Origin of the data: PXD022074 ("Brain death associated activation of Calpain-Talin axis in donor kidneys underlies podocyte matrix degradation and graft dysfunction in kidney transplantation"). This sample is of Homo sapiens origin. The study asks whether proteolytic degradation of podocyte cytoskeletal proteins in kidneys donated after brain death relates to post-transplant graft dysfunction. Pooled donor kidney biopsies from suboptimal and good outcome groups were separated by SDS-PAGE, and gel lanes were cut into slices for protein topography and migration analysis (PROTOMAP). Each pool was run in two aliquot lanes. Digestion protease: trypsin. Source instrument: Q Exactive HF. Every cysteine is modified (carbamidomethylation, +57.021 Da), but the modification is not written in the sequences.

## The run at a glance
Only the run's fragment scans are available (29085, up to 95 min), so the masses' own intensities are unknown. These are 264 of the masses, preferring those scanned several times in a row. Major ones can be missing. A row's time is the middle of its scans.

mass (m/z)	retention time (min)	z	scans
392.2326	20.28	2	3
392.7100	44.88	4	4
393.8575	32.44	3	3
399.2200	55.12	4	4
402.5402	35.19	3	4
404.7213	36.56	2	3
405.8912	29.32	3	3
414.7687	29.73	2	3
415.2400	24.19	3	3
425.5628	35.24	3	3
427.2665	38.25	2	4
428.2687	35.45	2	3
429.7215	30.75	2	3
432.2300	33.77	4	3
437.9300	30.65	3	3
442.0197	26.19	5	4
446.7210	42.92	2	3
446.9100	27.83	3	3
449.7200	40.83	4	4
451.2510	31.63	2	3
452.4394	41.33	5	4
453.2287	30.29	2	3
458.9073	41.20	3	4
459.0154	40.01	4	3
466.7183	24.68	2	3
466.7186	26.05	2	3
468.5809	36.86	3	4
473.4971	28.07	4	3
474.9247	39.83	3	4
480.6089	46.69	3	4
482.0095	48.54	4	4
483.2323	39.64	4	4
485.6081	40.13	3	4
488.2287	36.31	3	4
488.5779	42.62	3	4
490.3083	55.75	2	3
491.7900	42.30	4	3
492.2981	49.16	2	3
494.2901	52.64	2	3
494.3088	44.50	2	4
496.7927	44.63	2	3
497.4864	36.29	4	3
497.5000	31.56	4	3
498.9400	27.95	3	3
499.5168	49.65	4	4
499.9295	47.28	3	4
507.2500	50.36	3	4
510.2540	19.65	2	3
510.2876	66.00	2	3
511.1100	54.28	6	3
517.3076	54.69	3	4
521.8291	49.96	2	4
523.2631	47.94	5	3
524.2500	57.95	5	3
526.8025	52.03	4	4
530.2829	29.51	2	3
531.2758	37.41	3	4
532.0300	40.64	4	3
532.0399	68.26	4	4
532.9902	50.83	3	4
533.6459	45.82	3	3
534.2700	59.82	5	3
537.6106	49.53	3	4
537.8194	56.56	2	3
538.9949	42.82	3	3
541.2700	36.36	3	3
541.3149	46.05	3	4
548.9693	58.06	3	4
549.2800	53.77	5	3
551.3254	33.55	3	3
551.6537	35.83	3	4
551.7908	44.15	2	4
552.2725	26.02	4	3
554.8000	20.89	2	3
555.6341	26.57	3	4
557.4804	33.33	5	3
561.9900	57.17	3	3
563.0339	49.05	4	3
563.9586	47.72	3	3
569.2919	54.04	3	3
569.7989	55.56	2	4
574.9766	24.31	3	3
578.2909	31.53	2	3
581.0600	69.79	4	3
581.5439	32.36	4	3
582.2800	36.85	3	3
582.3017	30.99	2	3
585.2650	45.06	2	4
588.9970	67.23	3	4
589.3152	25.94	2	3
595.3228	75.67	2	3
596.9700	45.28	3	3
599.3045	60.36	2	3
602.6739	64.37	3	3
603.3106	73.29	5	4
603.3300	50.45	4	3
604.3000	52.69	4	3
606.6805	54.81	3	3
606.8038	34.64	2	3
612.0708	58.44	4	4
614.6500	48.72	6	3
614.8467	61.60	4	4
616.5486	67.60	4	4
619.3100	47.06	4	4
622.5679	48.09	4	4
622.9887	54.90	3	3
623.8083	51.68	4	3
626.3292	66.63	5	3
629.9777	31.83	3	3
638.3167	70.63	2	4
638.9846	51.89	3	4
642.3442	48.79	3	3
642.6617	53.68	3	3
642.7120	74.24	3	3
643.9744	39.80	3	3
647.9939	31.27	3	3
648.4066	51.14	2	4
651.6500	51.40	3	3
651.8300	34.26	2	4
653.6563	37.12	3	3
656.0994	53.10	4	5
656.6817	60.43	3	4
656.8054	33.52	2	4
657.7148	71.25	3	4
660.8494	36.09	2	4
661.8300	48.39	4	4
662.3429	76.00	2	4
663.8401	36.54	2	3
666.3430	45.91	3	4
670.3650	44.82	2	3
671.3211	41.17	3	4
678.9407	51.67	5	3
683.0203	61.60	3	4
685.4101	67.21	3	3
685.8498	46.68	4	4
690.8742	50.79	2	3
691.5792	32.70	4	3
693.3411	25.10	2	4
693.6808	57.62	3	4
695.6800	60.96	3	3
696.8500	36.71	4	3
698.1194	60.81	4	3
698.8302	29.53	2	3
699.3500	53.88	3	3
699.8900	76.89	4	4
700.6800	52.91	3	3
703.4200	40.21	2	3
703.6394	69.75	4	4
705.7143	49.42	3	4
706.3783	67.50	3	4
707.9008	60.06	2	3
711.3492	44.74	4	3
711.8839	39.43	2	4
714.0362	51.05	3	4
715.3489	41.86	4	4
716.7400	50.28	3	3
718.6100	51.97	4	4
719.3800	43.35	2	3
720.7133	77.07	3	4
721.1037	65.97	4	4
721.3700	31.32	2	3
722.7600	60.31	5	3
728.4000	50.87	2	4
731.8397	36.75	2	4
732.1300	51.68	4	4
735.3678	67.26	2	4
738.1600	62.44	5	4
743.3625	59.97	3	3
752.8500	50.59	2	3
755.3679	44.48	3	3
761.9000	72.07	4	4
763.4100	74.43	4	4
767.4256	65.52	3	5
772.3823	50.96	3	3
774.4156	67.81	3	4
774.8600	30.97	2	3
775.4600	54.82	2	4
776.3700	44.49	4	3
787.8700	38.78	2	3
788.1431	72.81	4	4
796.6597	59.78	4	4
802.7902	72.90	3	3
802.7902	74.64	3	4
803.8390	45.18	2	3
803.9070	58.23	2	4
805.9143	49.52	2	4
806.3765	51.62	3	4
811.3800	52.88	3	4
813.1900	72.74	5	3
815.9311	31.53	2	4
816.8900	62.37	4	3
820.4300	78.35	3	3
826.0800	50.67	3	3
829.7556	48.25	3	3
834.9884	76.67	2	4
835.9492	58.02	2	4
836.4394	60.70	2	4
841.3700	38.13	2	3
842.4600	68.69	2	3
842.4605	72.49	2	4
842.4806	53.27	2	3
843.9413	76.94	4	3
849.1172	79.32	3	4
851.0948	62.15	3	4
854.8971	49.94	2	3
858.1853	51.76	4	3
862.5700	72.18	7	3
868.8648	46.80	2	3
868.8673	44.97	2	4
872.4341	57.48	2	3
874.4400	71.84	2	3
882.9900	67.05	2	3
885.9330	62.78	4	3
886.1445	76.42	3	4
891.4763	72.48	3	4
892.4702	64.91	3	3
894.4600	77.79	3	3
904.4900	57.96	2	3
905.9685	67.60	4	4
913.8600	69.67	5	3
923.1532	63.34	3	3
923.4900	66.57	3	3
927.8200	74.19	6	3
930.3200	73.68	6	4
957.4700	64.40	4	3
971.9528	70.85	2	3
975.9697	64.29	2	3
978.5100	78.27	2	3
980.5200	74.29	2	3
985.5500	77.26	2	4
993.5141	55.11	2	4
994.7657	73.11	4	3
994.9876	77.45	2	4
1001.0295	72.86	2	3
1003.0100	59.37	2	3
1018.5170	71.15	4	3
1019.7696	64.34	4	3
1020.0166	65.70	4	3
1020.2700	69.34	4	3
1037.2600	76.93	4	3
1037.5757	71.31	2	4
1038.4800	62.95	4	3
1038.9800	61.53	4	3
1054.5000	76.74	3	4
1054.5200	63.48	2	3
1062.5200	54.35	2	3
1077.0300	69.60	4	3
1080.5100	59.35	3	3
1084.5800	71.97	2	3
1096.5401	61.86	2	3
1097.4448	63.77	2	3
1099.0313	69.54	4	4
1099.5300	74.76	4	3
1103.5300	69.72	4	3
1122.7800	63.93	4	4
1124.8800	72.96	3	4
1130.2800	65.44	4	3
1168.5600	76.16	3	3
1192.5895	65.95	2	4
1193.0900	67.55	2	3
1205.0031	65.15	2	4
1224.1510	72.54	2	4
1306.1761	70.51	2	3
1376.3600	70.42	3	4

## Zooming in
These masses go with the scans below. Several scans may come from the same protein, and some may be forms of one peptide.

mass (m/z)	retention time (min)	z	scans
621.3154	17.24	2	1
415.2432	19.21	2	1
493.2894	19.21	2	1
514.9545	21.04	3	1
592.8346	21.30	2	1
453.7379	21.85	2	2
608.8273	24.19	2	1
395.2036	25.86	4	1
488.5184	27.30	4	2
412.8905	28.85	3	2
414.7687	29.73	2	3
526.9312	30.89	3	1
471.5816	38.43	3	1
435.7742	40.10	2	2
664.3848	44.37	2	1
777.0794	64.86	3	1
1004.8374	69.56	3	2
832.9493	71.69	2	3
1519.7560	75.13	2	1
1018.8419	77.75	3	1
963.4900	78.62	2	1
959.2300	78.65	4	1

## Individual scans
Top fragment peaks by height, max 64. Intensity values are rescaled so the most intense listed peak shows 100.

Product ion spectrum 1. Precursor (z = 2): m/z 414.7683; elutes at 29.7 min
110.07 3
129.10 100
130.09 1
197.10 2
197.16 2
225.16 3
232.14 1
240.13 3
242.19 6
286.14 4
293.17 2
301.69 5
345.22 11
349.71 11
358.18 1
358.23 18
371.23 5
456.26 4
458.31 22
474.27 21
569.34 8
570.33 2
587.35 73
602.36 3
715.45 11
Candidate sequences: {"LKEIGRI": "more likely than not, 80%", "anything else": "less likely, 20%"}
Annotated peaks:
- y3, 345.22
- y4, 458.31
- y5, 587.35
- y6, 715.45
- y6++, 358.23
- b2, 242.19
- b3, 371.23
- y5-H2O, 569.34
- y6-NH3++, 349.71
- b2-NH3, 225.16
- EIGR internal, 456.26

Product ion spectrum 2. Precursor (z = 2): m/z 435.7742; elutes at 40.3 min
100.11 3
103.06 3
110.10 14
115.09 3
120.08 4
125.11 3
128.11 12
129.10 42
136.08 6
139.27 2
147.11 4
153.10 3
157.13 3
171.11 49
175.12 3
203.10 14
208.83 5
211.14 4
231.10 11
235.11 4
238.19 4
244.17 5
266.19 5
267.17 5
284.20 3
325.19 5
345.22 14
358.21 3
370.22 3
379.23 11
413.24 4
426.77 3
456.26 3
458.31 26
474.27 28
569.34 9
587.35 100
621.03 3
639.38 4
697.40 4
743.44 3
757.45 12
Candidate sequences: {"[Acetyl]-KLELVAR": "highly likely, 85%", "anything else": "less likely, 15%"}
Annotated peaks:
- y1, 175.12
- y3, 345.22
- y4, 458.31
- y5, 587.35
- b1, 171.11
- b2, 284.20
- b3, 413.24
- y5-H2O, 569.34
- b2-H2O, 266.19
- b2-NH3, 267.17
- parent-H2O++, 426.77

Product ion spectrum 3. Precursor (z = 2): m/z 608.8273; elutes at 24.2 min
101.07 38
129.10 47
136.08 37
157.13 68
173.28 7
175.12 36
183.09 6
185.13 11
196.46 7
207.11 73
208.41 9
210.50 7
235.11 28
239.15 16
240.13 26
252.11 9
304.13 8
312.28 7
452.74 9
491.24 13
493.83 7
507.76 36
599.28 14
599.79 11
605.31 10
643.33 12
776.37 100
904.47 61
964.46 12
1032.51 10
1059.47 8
Candidate sequences: {"AIQKGNMEVAR": "almost certain, 99%"}
Annotated peaks:
- y1, 175.12
- y5, 605.31
- y7, 776.37
- y8, 904.47
- y8++, 452.74
- y9, 1032.51
- b2, 185.13
- y9-H2O++, 507.76
- a2, 157.13
- imm(Q), 101.07

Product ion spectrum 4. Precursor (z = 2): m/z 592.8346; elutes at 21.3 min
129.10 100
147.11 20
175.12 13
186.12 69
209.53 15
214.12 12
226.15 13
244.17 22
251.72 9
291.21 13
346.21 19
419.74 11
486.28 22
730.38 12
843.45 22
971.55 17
Candidate sequences: {"NVKLNEDKPK": "almost certain, 99%"}
Annotated peaks:
- y1, 147.11
- y2, 244.17
- y6, 730.38
- y7, 843.45
- y8, 971.55
- y8++, 486.28
- b2, 214.12
- y1-H2O, 129.10
- y2-H2O, 226.15
- a2, 186.12

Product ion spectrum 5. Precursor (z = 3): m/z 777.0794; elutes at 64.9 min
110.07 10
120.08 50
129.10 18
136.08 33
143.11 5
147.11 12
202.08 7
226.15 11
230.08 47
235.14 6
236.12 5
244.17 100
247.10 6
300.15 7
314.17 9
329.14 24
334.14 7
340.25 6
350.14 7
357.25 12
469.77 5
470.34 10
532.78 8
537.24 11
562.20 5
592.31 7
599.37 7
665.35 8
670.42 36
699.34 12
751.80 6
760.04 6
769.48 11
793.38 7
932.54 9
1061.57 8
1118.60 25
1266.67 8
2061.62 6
Candidate sequences: {"NDVAHKQLSAFGEYVAEILPK": "almost certain, 99%"}
Annotated peaks:
- y1, 147.11
- y2, 244.17
- y3, 357.25
- y4, 470.34
- y5, 599.37
- y6, 670.42
- y7, 769.48
- y8, 932.54
- y10, 1118.60
- b2, 230.08
- b3, 329.14
- b5, 537.24
- b10++, 532.78
- b13++, 699.34
- y1-H2O, 129.10
- y2-H2O, 226.15
- a2, 202.08
- VAE internal, 300.15
- AEI internal, 314.17
- FGE internal, 334.14
- GEY internal, 350.14
- imm(H), 110.07
- imm(F), 120.08
- imm(Y), 136.08

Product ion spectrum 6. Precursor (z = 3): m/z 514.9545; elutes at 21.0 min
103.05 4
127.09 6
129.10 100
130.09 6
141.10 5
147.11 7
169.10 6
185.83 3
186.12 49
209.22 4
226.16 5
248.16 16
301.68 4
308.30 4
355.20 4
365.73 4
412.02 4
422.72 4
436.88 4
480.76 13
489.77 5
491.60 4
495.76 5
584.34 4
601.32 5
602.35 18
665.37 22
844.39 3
Compared with scan 4, the neutral mass is about 358.19 Da heavier. The peaks in common include scan 4's y1. Moved by the same mass, divided by the ion's charge: that scan's y2 to 602.35 (y5 here), y8++ to 665.37 (y11++ here).
Candidate sequences: {"NVKLNEDKPKETK": "almost certain, 99%"}
Annotated peaks:
- y1, 147.11
- y2, 248.16
- y5, 602.35
- y5++, 301.68
- y6++, 365.73
- y11++, 665.37
- y1-H2O, 129.10
- y1-NH3, 130.09
- y5-H2O, 584.34
- a2, 186.12
- KP internal, 226.16
- PKE internal, 355.20

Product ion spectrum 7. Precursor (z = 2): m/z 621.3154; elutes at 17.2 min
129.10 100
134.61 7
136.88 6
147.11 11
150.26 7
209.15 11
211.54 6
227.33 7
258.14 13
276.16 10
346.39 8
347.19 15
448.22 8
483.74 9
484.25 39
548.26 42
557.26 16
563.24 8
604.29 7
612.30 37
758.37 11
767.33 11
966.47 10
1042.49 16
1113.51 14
Candidate sequences: {"KAGSGKNDHAEK": "almost certain, 99%"}
Annotated peaks:
- y1, 147.11
- y2, 276.16
- y3, 347.19
- y4, 484.25
- y10, 1042.49
- y11, 1113.51
- y11++, 557.26
- b8, 758.37
- b9++, 448.22
- b10, 966.47
- b10++, 483.74
- b11++, 548.26
- y1-H2O, 129.10
- y2-H2O, 258.14
- parent-H2O++, 612.30

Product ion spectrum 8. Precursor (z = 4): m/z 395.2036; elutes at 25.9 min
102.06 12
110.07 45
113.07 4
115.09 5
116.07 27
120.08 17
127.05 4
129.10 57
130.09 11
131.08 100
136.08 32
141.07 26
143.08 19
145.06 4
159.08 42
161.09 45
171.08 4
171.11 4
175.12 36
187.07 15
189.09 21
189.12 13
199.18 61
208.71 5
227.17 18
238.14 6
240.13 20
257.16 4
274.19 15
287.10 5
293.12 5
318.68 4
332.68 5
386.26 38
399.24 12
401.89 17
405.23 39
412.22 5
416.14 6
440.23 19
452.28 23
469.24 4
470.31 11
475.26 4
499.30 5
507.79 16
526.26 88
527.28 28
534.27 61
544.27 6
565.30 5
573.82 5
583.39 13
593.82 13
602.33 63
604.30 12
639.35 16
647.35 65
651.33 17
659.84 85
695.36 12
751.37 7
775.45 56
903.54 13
Candidate sequences: {"TSADGNEKKIEMVR": "almost certain, 99%"}
Annotated peaks:
- y1, 175.12
- y2, 274.19
- y3, 405.23
- y4, 534.27
- y5, 647.35
- y6, 775.45
- y7, 903.54
- y7++, 452.28
- y9++, 573.82
- y10++, 602.33
- y10+++, 401.89
- y11++, 659.84
- y11+++, 440.23
- y12++, 695.36
- b2, 189.09
- y2-NH3, 257.16
- y8-H2O++, 507.79
- y9-NH3++, 565.30
- y10-NH3++, 593.82
- y11-NH3++, 651.33
- b2-H2O, 171.08
- a2, 161.09
- SA-CO internal, 131.08
- SA-H2O internal, 141.07
- SA internal, 159.08
- AD internal, 187.07
- DGN internal, 287.10
- DGNE internal, 416.14
- imm(E), 102.06

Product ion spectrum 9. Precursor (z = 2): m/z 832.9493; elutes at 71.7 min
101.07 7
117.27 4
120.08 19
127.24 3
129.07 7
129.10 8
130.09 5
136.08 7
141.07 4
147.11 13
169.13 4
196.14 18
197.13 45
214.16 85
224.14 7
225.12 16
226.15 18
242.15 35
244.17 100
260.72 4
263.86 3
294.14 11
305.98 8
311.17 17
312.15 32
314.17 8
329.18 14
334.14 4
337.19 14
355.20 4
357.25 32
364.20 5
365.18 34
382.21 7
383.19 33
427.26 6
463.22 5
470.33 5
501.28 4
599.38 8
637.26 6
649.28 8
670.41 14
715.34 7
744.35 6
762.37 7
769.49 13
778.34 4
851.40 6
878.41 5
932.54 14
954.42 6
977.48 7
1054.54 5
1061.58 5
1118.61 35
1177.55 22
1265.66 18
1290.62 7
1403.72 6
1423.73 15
Against scan 5, this peptide measures about 664.33 Da lighter. The peaks in common include scan 5's y2, y3, y4, y5, y6, y7, y8 and y10.
Candidate sequences: {"QLSAFGEYVAEILPK": "almost certain, 99%"}
Annotated peaks:
- y1, 147.11
- y2, 244.17
- y3, 357.25
- y4, 470.33
- y5, 599.38
- y6, 670.41
- y7, 769.49
- y8, 932.54
- y9, 1061.58
- y10, 1118.61
- y13, 1423.73
- b2, 242.15
- b3, 329.18
- y1-H2O, 129.10
- y1-NH3, 130.09
- y2-H2O, 226.15
- b2-H2O, 224.14
- b2-NH3, 225.12
- b3-H2O, 311.17
- b3-NH3, 312.15
- b4-H2O, 382.21
- b4-NH3, 383.19
- b7-H2O, 715.34
- b8-H2O, 878.41
- b9-H2O, 977.48
- b11-H2O, 1177.55
- b13-H2O, 1403.72
- a1, 101.07
- a2, 214.16
- AEI internal, 314.17
- FGE internal, 334.14
- AEIL internal, 427.26
- imm(F), 120.08
- imm(Y), 136.08

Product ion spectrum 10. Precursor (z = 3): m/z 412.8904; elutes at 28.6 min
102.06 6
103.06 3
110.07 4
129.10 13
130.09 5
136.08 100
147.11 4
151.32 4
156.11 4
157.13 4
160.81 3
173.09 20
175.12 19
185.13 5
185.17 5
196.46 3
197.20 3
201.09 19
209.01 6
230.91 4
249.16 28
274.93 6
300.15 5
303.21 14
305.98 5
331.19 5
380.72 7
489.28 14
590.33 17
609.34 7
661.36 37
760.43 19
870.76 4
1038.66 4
Candidate sequences: {"YLAEVATGEKR": "almost certain, 99%"}
Annotated peaks:
- y1, 175.12
- y2, 303.21
- y4, 489.28
- y5, 590.33
- y6, 661.36
- y6++, 331.19
- y7, 760.43
- y7++, 380.72
- a2, 249.16
- LA-CO internal, 157.13
- AT internal, 173.09
- LA internal, 185.13
- AE internal, 201.09
- AEV internal, 300.15
- imm(E), 102.06
- imm(Y), 136.08

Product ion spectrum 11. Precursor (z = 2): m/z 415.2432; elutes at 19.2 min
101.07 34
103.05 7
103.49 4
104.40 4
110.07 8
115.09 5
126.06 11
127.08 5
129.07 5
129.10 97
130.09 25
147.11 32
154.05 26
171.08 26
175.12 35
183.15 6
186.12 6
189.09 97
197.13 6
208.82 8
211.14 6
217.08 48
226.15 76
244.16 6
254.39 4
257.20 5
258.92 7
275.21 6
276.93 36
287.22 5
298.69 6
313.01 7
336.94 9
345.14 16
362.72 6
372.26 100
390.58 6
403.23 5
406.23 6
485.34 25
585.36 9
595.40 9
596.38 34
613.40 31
Candidate sequences: {"SEQLPKK": "almost certain, 99%"}
Annotated peaks:
- y1, 147.11
- y2, 275.21
- y3, 372.26
- y4, 485.34
- y5, 613.40
- b2, 217.08
- b3, 345.14
- y1-H2O, 129.10
- y1-NH3, 130.09
- y2-H2O, 257.20
- y5-NH3, 596.38
- y5-NH3++, 298.69
- y6-H2O++, 362.72
- a2, 189.09
- parent-H2O++, 406.23
- LP-CO internal, 183.15
- LP internal, 211.14
- PK internal, 226.15
- imm(Q), 101.07

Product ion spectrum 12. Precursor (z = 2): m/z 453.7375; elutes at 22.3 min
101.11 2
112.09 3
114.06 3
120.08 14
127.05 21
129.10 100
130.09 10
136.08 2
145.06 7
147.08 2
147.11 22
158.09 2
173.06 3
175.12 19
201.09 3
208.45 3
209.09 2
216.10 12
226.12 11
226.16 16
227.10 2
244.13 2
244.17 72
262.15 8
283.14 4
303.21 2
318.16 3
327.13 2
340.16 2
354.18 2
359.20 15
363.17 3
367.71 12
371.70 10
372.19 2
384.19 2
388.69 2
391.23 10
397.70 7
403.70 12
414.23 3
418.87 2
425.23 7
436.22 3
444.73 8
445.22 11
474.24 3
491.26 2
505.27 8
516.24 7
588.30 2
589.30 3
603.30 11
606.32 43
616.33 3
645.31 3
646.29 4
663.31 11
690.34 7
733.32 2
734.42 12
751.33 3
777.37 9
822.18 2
Candidate sequences: {"GDKTNFPK": "almost certain, 99%"}
Annotated peaks:
- y1, 147.11
- y2, 244.17
- y3, 391.23
- y4, 505.27
- y5, 606.32
- y6, 734.42
- y6++, 367.71
- y7++, 425.23
- b2, 173.06
- b5, 516.24
- b6, 663.31
- y1-H2O, 129.10
- y1-NH3, 130.09
- y2-H2O, 226.16
- y5-NH3, 589.30
- y6-NH3++, 359.20
- b3-H2O, 283.14
- b4-H2O, 384.19
- b6-H2O, 645.31
- b6-NH3, 646.29
- a2, 145.06
- parent-H2O++, 444.73
- parent-NH3++, 445.22
- TN internal, 216.10
- TNF internal, 363.17
- KTNF internal, 491.26
- imm(K), 101.11
- imm(F), 120.08

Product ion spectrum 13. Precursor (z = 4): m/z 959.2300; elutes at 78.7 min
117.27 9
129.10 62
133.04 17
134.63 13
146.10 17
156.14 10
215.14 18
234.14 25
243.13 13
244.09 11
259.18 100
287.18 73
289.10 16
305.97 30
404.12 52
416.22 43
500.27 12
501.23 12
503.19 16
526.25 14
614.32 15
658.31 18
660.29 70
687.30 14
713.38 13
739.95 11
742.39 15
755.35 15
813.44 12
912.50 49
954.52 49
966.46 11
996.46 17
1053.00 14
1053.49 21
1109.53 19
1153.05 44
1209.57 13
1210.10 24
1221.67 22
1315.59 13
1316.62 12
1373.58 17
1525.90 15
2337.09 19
Candidate sequences: {"IEKELEAVCQDVLSLLDNYLIKNCSETQYESK as its M+2 isotope": "highly likely, 90%"}
Annotated peaks:
- y2, 234.14
- y4, 526.25
- y6, 755.35
- y11, 1373.58
- y11++, 687.30
- y16++, 996.46
- y17++, 1053.00
- y18++, 1109.53
- y19++, 1153.05
- y22++, 1316.62
- b2, 243.13
- b4, 500.27
- b6, 742.39
- b7, 813.44
- b8, 912.50
- b11++, 658.31
- y1-H2O, 129.10
- a2, 215.14
- CQD internal, 404.12
- imm(C(cam)), 133.04

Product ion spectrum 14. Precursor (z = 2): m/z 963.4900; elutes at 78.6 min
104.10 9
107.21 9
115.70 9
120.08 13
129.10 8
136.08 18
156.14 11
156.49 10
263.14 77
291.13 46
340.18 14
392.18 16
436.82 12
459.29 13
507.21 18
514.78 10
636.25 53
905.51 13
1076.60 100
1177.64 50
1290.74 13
Candidate sequences: {"[Delta:H(2)C(2)]-TYTDELTPIESAVSVFK": "about even, 40%", "anything else": "about even, 60%"}
Annotated peaks:
- y10, 1076.60
- y11, 1177.64
- y12, 1290.74
- b2, 291.13
- b3, 392.18
- b4, 507.21
- b5, 636.25
- y1-H2O, 129.10
- a2, 263.14
- PIE internal, 340.18
- imm(F), 120.08
- imm(Y), 136.08

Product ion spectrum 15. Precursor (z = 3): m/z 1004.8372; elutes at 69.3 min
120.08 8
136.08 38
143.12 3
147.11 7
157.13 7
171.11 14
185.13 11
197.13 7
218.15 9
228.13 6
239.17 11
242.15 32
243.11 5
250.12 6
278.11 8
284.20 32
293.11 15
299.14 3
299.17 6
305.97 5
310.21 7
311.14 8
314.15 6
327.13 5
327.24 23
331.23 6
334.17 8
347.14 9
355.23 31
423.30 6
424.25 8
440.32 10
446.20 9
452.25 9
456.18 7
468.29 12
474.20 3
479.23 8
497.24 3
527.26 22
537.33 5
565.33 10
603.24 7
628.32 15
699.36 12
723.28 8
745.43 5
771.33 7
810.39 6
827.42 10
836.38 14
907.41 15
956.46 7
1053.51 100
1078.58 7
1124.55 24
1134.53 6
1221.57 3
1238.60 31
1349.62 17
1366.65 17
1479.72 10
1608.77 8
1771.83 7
Candidate sequences: {"LGLALNYSVFYYEIQNAPEQACHLAK": "almost certain, 99%"}
Annotated peaks:
- y1, 147.11
- y2, 218.15
- y3, 331.23
- y4, 468.29
- y5, 628.32
- y6, 699.36
- y7, 827.42
- y8, 956.46
- y9, 1053.51
- y9++, 527.26
- y10, 1124.55
- y11, 1238.60
- y12, 1366.65
- y13, 1479.72
- y14, 1608.77
- y15, 1771.83
- y19++, 1134.53
- b2, 171.11
- b3, 284.20
- b4, 355.23
- b7, 745.43
- b10, 1078.58
- y7-NH3, 810.39
- y11-NH3, 1221.57
- y12-NH3, 1349.62
- b6-NH3, 565.33
- a2, 143.12
- a4, 327.24
- LA-CO internal, 157.13
- LA internal, 185.13
- LN internal, 228.13
- IQ internal, 242.15
- QN internal, 243.11
- NY-CO internal, 250.12
- NY internal, 278.11
- YE internal, 293.11
- YY-CO internal, 299.14
- ALN internal, 299.17
- FY internal, 311.14
- QNA internal, 314.15
- YY internal, 327.13
- SVF internal, 334.17
- YYE internal, 456.18
- FYY internal, 474.20
- FYYE internal, 603.24
- PEQACH internal, 723.28
- imm(F), 120.08
- imm(Y), 136.08

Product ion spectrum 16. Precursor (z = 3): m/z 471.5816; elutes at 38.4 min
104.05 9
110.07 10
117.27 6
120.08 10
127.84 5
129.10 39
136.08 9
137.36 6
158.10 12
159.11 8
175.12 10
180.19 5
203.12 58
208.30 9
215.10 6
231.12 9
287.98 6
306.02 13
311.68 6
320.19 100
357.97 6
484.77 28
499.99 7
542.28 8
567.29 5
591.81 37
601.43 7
Candidate sequences: {"MVVDLTDPNRPR": "highly likely, 90%"}
Annotated peaks:
- y1, 175.12
- y5++, 320.19
- y8++, 484.77
- y9++, 542.28
- y10++, 591.81
- b2, 231.12
- y5-NH3++, 311.68
- a2, 203.12
- VD internal, 215.10
- imm(M), 104.05

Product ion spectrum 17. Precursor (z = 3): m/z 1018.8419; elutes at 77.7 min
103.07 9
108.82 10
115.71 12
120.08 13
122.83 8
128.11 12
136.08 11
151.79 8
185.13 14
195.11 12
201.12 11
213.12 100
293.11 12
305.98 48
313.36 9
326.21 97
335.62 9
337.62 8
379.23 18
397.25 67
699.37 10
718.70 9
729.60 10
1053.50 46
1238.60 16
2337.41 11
Candidate sequences: {"[Acetyl]-LGLALNYSVFYYEIQNAPEQACHLAK": "about even, 40%", "anything else": "about even, 60%"}
Annotated peaks:
- y6, 699.37
- y9, 1053.50
- y11, 1238.60
- b2, 213.12
- b3, 326.21
- b4, 397.25
- y2-NH3, 201.12
- b2-H2O, 195.11
- b4-H2O, 379.23
- a1, 128.11
- a2, 185.13
- YE internal, 293.11
- imm(F), 120.08
- imm(Y), 136.08

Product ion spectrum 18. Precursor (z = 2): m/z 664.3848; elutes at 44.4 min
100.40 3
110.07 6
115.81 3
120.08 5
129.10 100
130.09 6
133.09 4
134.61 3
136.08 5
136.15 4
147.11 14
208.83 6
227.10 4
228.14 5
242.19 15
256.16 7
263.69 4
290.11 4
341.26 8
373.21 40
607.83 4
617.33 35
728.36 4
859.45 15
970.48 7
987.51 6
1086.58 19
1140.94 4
Candidate sequences: {"LKVQLEPFPEK": "almost certain, 99%"}
Annotated peaks:
- y1, 147.11
- y3, 373.21
- y5, 617.33
- y7, 859.45
- y8, 987.51
- y9, 1086.58
- y10++, 607.83
- b2, 242.19
- b3, 341.26
- y1-H2O, 129.10
- y1-NH3, 130.09
- y6-H2O, 728.36
- y8-NH3, 970.48
- EP internal, 227.10
- VQ internal, 228.14
- imm(F), 120.08

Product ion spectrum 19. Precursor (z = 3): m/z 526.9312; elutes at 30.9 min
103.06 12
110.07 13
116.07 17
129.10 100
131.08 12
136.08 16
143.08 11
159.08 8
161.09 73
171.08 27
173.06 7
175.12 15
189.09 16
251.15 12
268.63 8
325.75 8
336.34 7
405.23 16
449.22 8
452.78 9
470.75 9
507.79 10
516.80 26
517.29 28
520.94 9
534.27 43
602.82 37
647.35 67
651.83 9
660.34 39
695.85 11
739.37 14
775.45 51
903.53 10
Compared with scan 8, this peptide measures about 0.99 Da heavier. Recurring here: that scan's b2, y1, y3, y4, y5, y6 and y7. Moved by the same mass, divided by the ion's charge: that scan's y10++ to 602.82, y11++ to 660.34, y12++ to 695.85.
Candidate sequences: {"TSADGN[Deamidated]EKKIEMVR": "almost certain, 98%"}
Annotated peaks:
- y1, 175.12
- y3, 405.23
- y4, 534.27
- y5, 647.35
- y6, 775.45
- y7, 903.53
- y8++, 516.80
- y10++, 602.82
- y11++, 660.34
- y12++, 695.85
- y13++, 739.37
- b2, 189.09
- y8-H2O++, 507.79
- y11-NH3++, 651.83
- b2-H2O, 171.08
- a2, 161.09
- SA-CO internal, 131.08
- SA internal, 159.08
- DG internal, 173.06
- y8++ isotope, 517.29

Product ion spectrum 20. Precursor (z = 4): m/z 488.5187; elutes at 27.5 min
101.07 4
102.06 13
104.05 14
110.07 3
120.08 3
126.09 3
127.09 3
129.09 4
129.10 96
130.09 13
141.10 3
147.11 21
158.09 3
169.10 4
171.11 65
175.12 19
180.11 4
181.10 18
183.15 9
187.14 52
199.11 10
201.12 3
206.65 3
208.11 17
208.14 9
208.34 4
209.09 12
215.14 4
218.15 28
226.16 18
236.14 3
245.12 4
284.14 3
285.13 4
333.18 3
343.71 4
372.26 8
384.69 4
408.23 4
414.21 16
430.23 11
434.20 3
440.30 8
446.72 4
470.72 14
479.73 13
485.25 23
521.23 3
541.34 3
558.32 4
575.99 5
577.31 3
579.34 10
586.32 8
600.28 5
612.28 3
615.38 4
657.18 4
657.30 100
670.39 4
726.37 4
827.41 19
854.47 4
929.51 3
Candidate sequences: {"QPPESLKLEAGDKKPDAK": "almost certain, 99%"}
Annotated peaks:
- y1, 147.11
- y2, 218.15
- y3, 333.18
- y4, 430.23
- y5, 558.32
- y6++, 343.71
- y9, 929.51
- y11++, 586.32
- y16+++, 575.99
- y1-H2O, 129.10
- y1-NH3, 130.09
- y2-NH3, 201.12
- y11-H2O++, 577.31
- y16-H2O++, 854.47
- b2-H2O, 208.11
- b2-NH3, 209.09
- b4-H2O, 434.20
- b5-H2O, 521.23
- a1, 101.07
- imm(E), 102.06

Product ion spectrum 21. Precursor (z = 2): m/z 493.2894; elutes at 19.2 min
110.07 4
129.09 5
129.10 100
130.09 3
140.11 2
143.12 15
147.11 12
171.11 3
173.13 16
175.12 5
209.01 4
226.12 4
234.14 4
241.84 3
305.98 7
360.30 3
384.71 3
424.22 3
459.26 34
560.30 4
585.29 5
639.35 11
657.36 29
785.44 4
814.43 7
Candidate sequences: {"SLKPTPQSK": "almost certain, 99%"}
Annotated peaks:
- y1, 147.11
- y2, 234.14
- y4, 459.26
- y5, 560.30
- y6, 657.36
- y7, 785.44
- y1-H2O, 129.10
- y1-NH3, 130.09
- y6-H2O, 639.35
- y7-NH3++, 384.71
- a2, 173.13
- PQ internal, 226.12
- PTPQ internal, 424.22

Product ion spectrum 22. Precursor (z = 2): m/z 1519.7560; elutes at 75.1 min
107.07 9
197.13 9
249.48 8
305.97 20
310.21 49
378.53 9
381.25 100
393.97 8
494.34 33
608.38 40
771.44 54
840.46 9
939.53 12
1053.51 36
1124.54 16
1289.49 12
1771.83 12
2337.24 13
Candidate sequences: {"[Delta:H(2)C(2)]-LGLALNYSVFYYEIQNAPEQACHLAK": "about even, 40%", "anything else": "about even, 60%"}
Annotated peaks:
- y9, 1053.51
- y10, 1124.54
- y15, 1771.83
- b2, 197.13
- b3, 310.21
- b4, 381.25
- b5, 494.34
- b6, 608.38
- b7, 771.44
- b8-H2O, 840.46
- b9-H2O, 939.53

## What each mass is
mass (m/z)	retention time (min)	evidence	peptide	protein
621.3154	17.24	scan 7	KAGSGKNDHAEK	RANBP1
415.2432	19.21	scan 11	SEQLPKK	FKBP3
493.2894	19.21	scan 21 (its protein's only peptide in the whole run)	SLKPTPQSK	ESPN (rests on one peptide)
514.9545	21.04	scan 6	NVKLNEDKPKETK	FKBP3
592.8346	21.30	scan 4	NVKLNEDKPK	FKBP3
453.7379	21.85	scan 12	GDKTNFPK	FKBP3
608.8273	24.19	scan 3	AIQKGNMEVAR	CHMP1B
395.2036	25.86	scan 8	TSADGNEKKIEMVR	YWHAG
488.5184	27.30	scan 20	QPPESLKLEAGDKKPDAK	NDUFS3
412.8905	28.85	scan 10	YLAEVATGEKR	YWHAG
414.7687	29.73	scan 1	LKEIGRI (uncertain)	-
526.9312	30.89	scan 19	TSADGN[Deamidated]EKKIEMVR	YWHAG
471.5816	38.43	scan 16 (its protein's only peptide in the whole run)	MVVDLTDPNRPR	RILPL2 (rests on one peptide)
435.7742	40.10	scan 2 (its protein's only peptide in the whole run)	[Acetyl]-KLELVAR	TIAM2 (rests on one peptide)
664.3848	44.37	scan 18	LKVQLEPFPEK	DGUOK
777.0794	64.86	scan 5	NDVAHKQLSAFGEYVAEILPK	NDUFS3
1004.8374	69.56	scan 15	LGLALNYSVFYYEIQNAPEQACHLAK	YWHAG
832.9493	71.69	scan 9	QLSAFGEYVAEILPK	NDUFS3
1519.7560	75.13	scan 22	[Delta:H(2)C(2)]-LGLALNYSVFYYEIQNAPEQACHLAK (only a guess)	YWHAG, if the peptide is right
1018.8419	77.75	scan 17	[Acetyl]-LGLALNYSVFYYEIQNAPEQACHLAK (only a guess)	YWHAG, if the peptide is right
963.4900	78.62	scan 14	[Delta:H(2)C(2)]-TYTDELTPIESAVSVFK (only a guess)	NDUFS3, if the peptide is right
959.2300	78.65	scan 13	IEKELEAVCQDVLSLLDNYLIKNCSETQYESK as its M+2 isotope	YWHAG

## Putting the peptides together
- Scans 4, 6, 11 and 12: 4 peptides of Peptidyl-prolyl cis-trans isomerase FKBP3 (FKBP3, Q00688). These scans cover residues 17-23, 87-99 and 119-126 of its 224 residues.
- Scans 5, 9 and 20: 3 peptides of NADH dehydrogenase [ubiquinone] iron-sulfur protein 3, mitochondrial (NDUFS3, O75489). These scans cover residues 51-71 and 247-264 of its 264 residues. Scan 14 may belong here too.
- Scans 8, 10, 13, 15 and 19: 4 peptides of 14-3-3 protein gamma (YWHAG, P61981). These scans cover residues 70-83, 89-120, 133-143 and 173-198 of its 247 residues. Scans 17 and 22 may belong here too.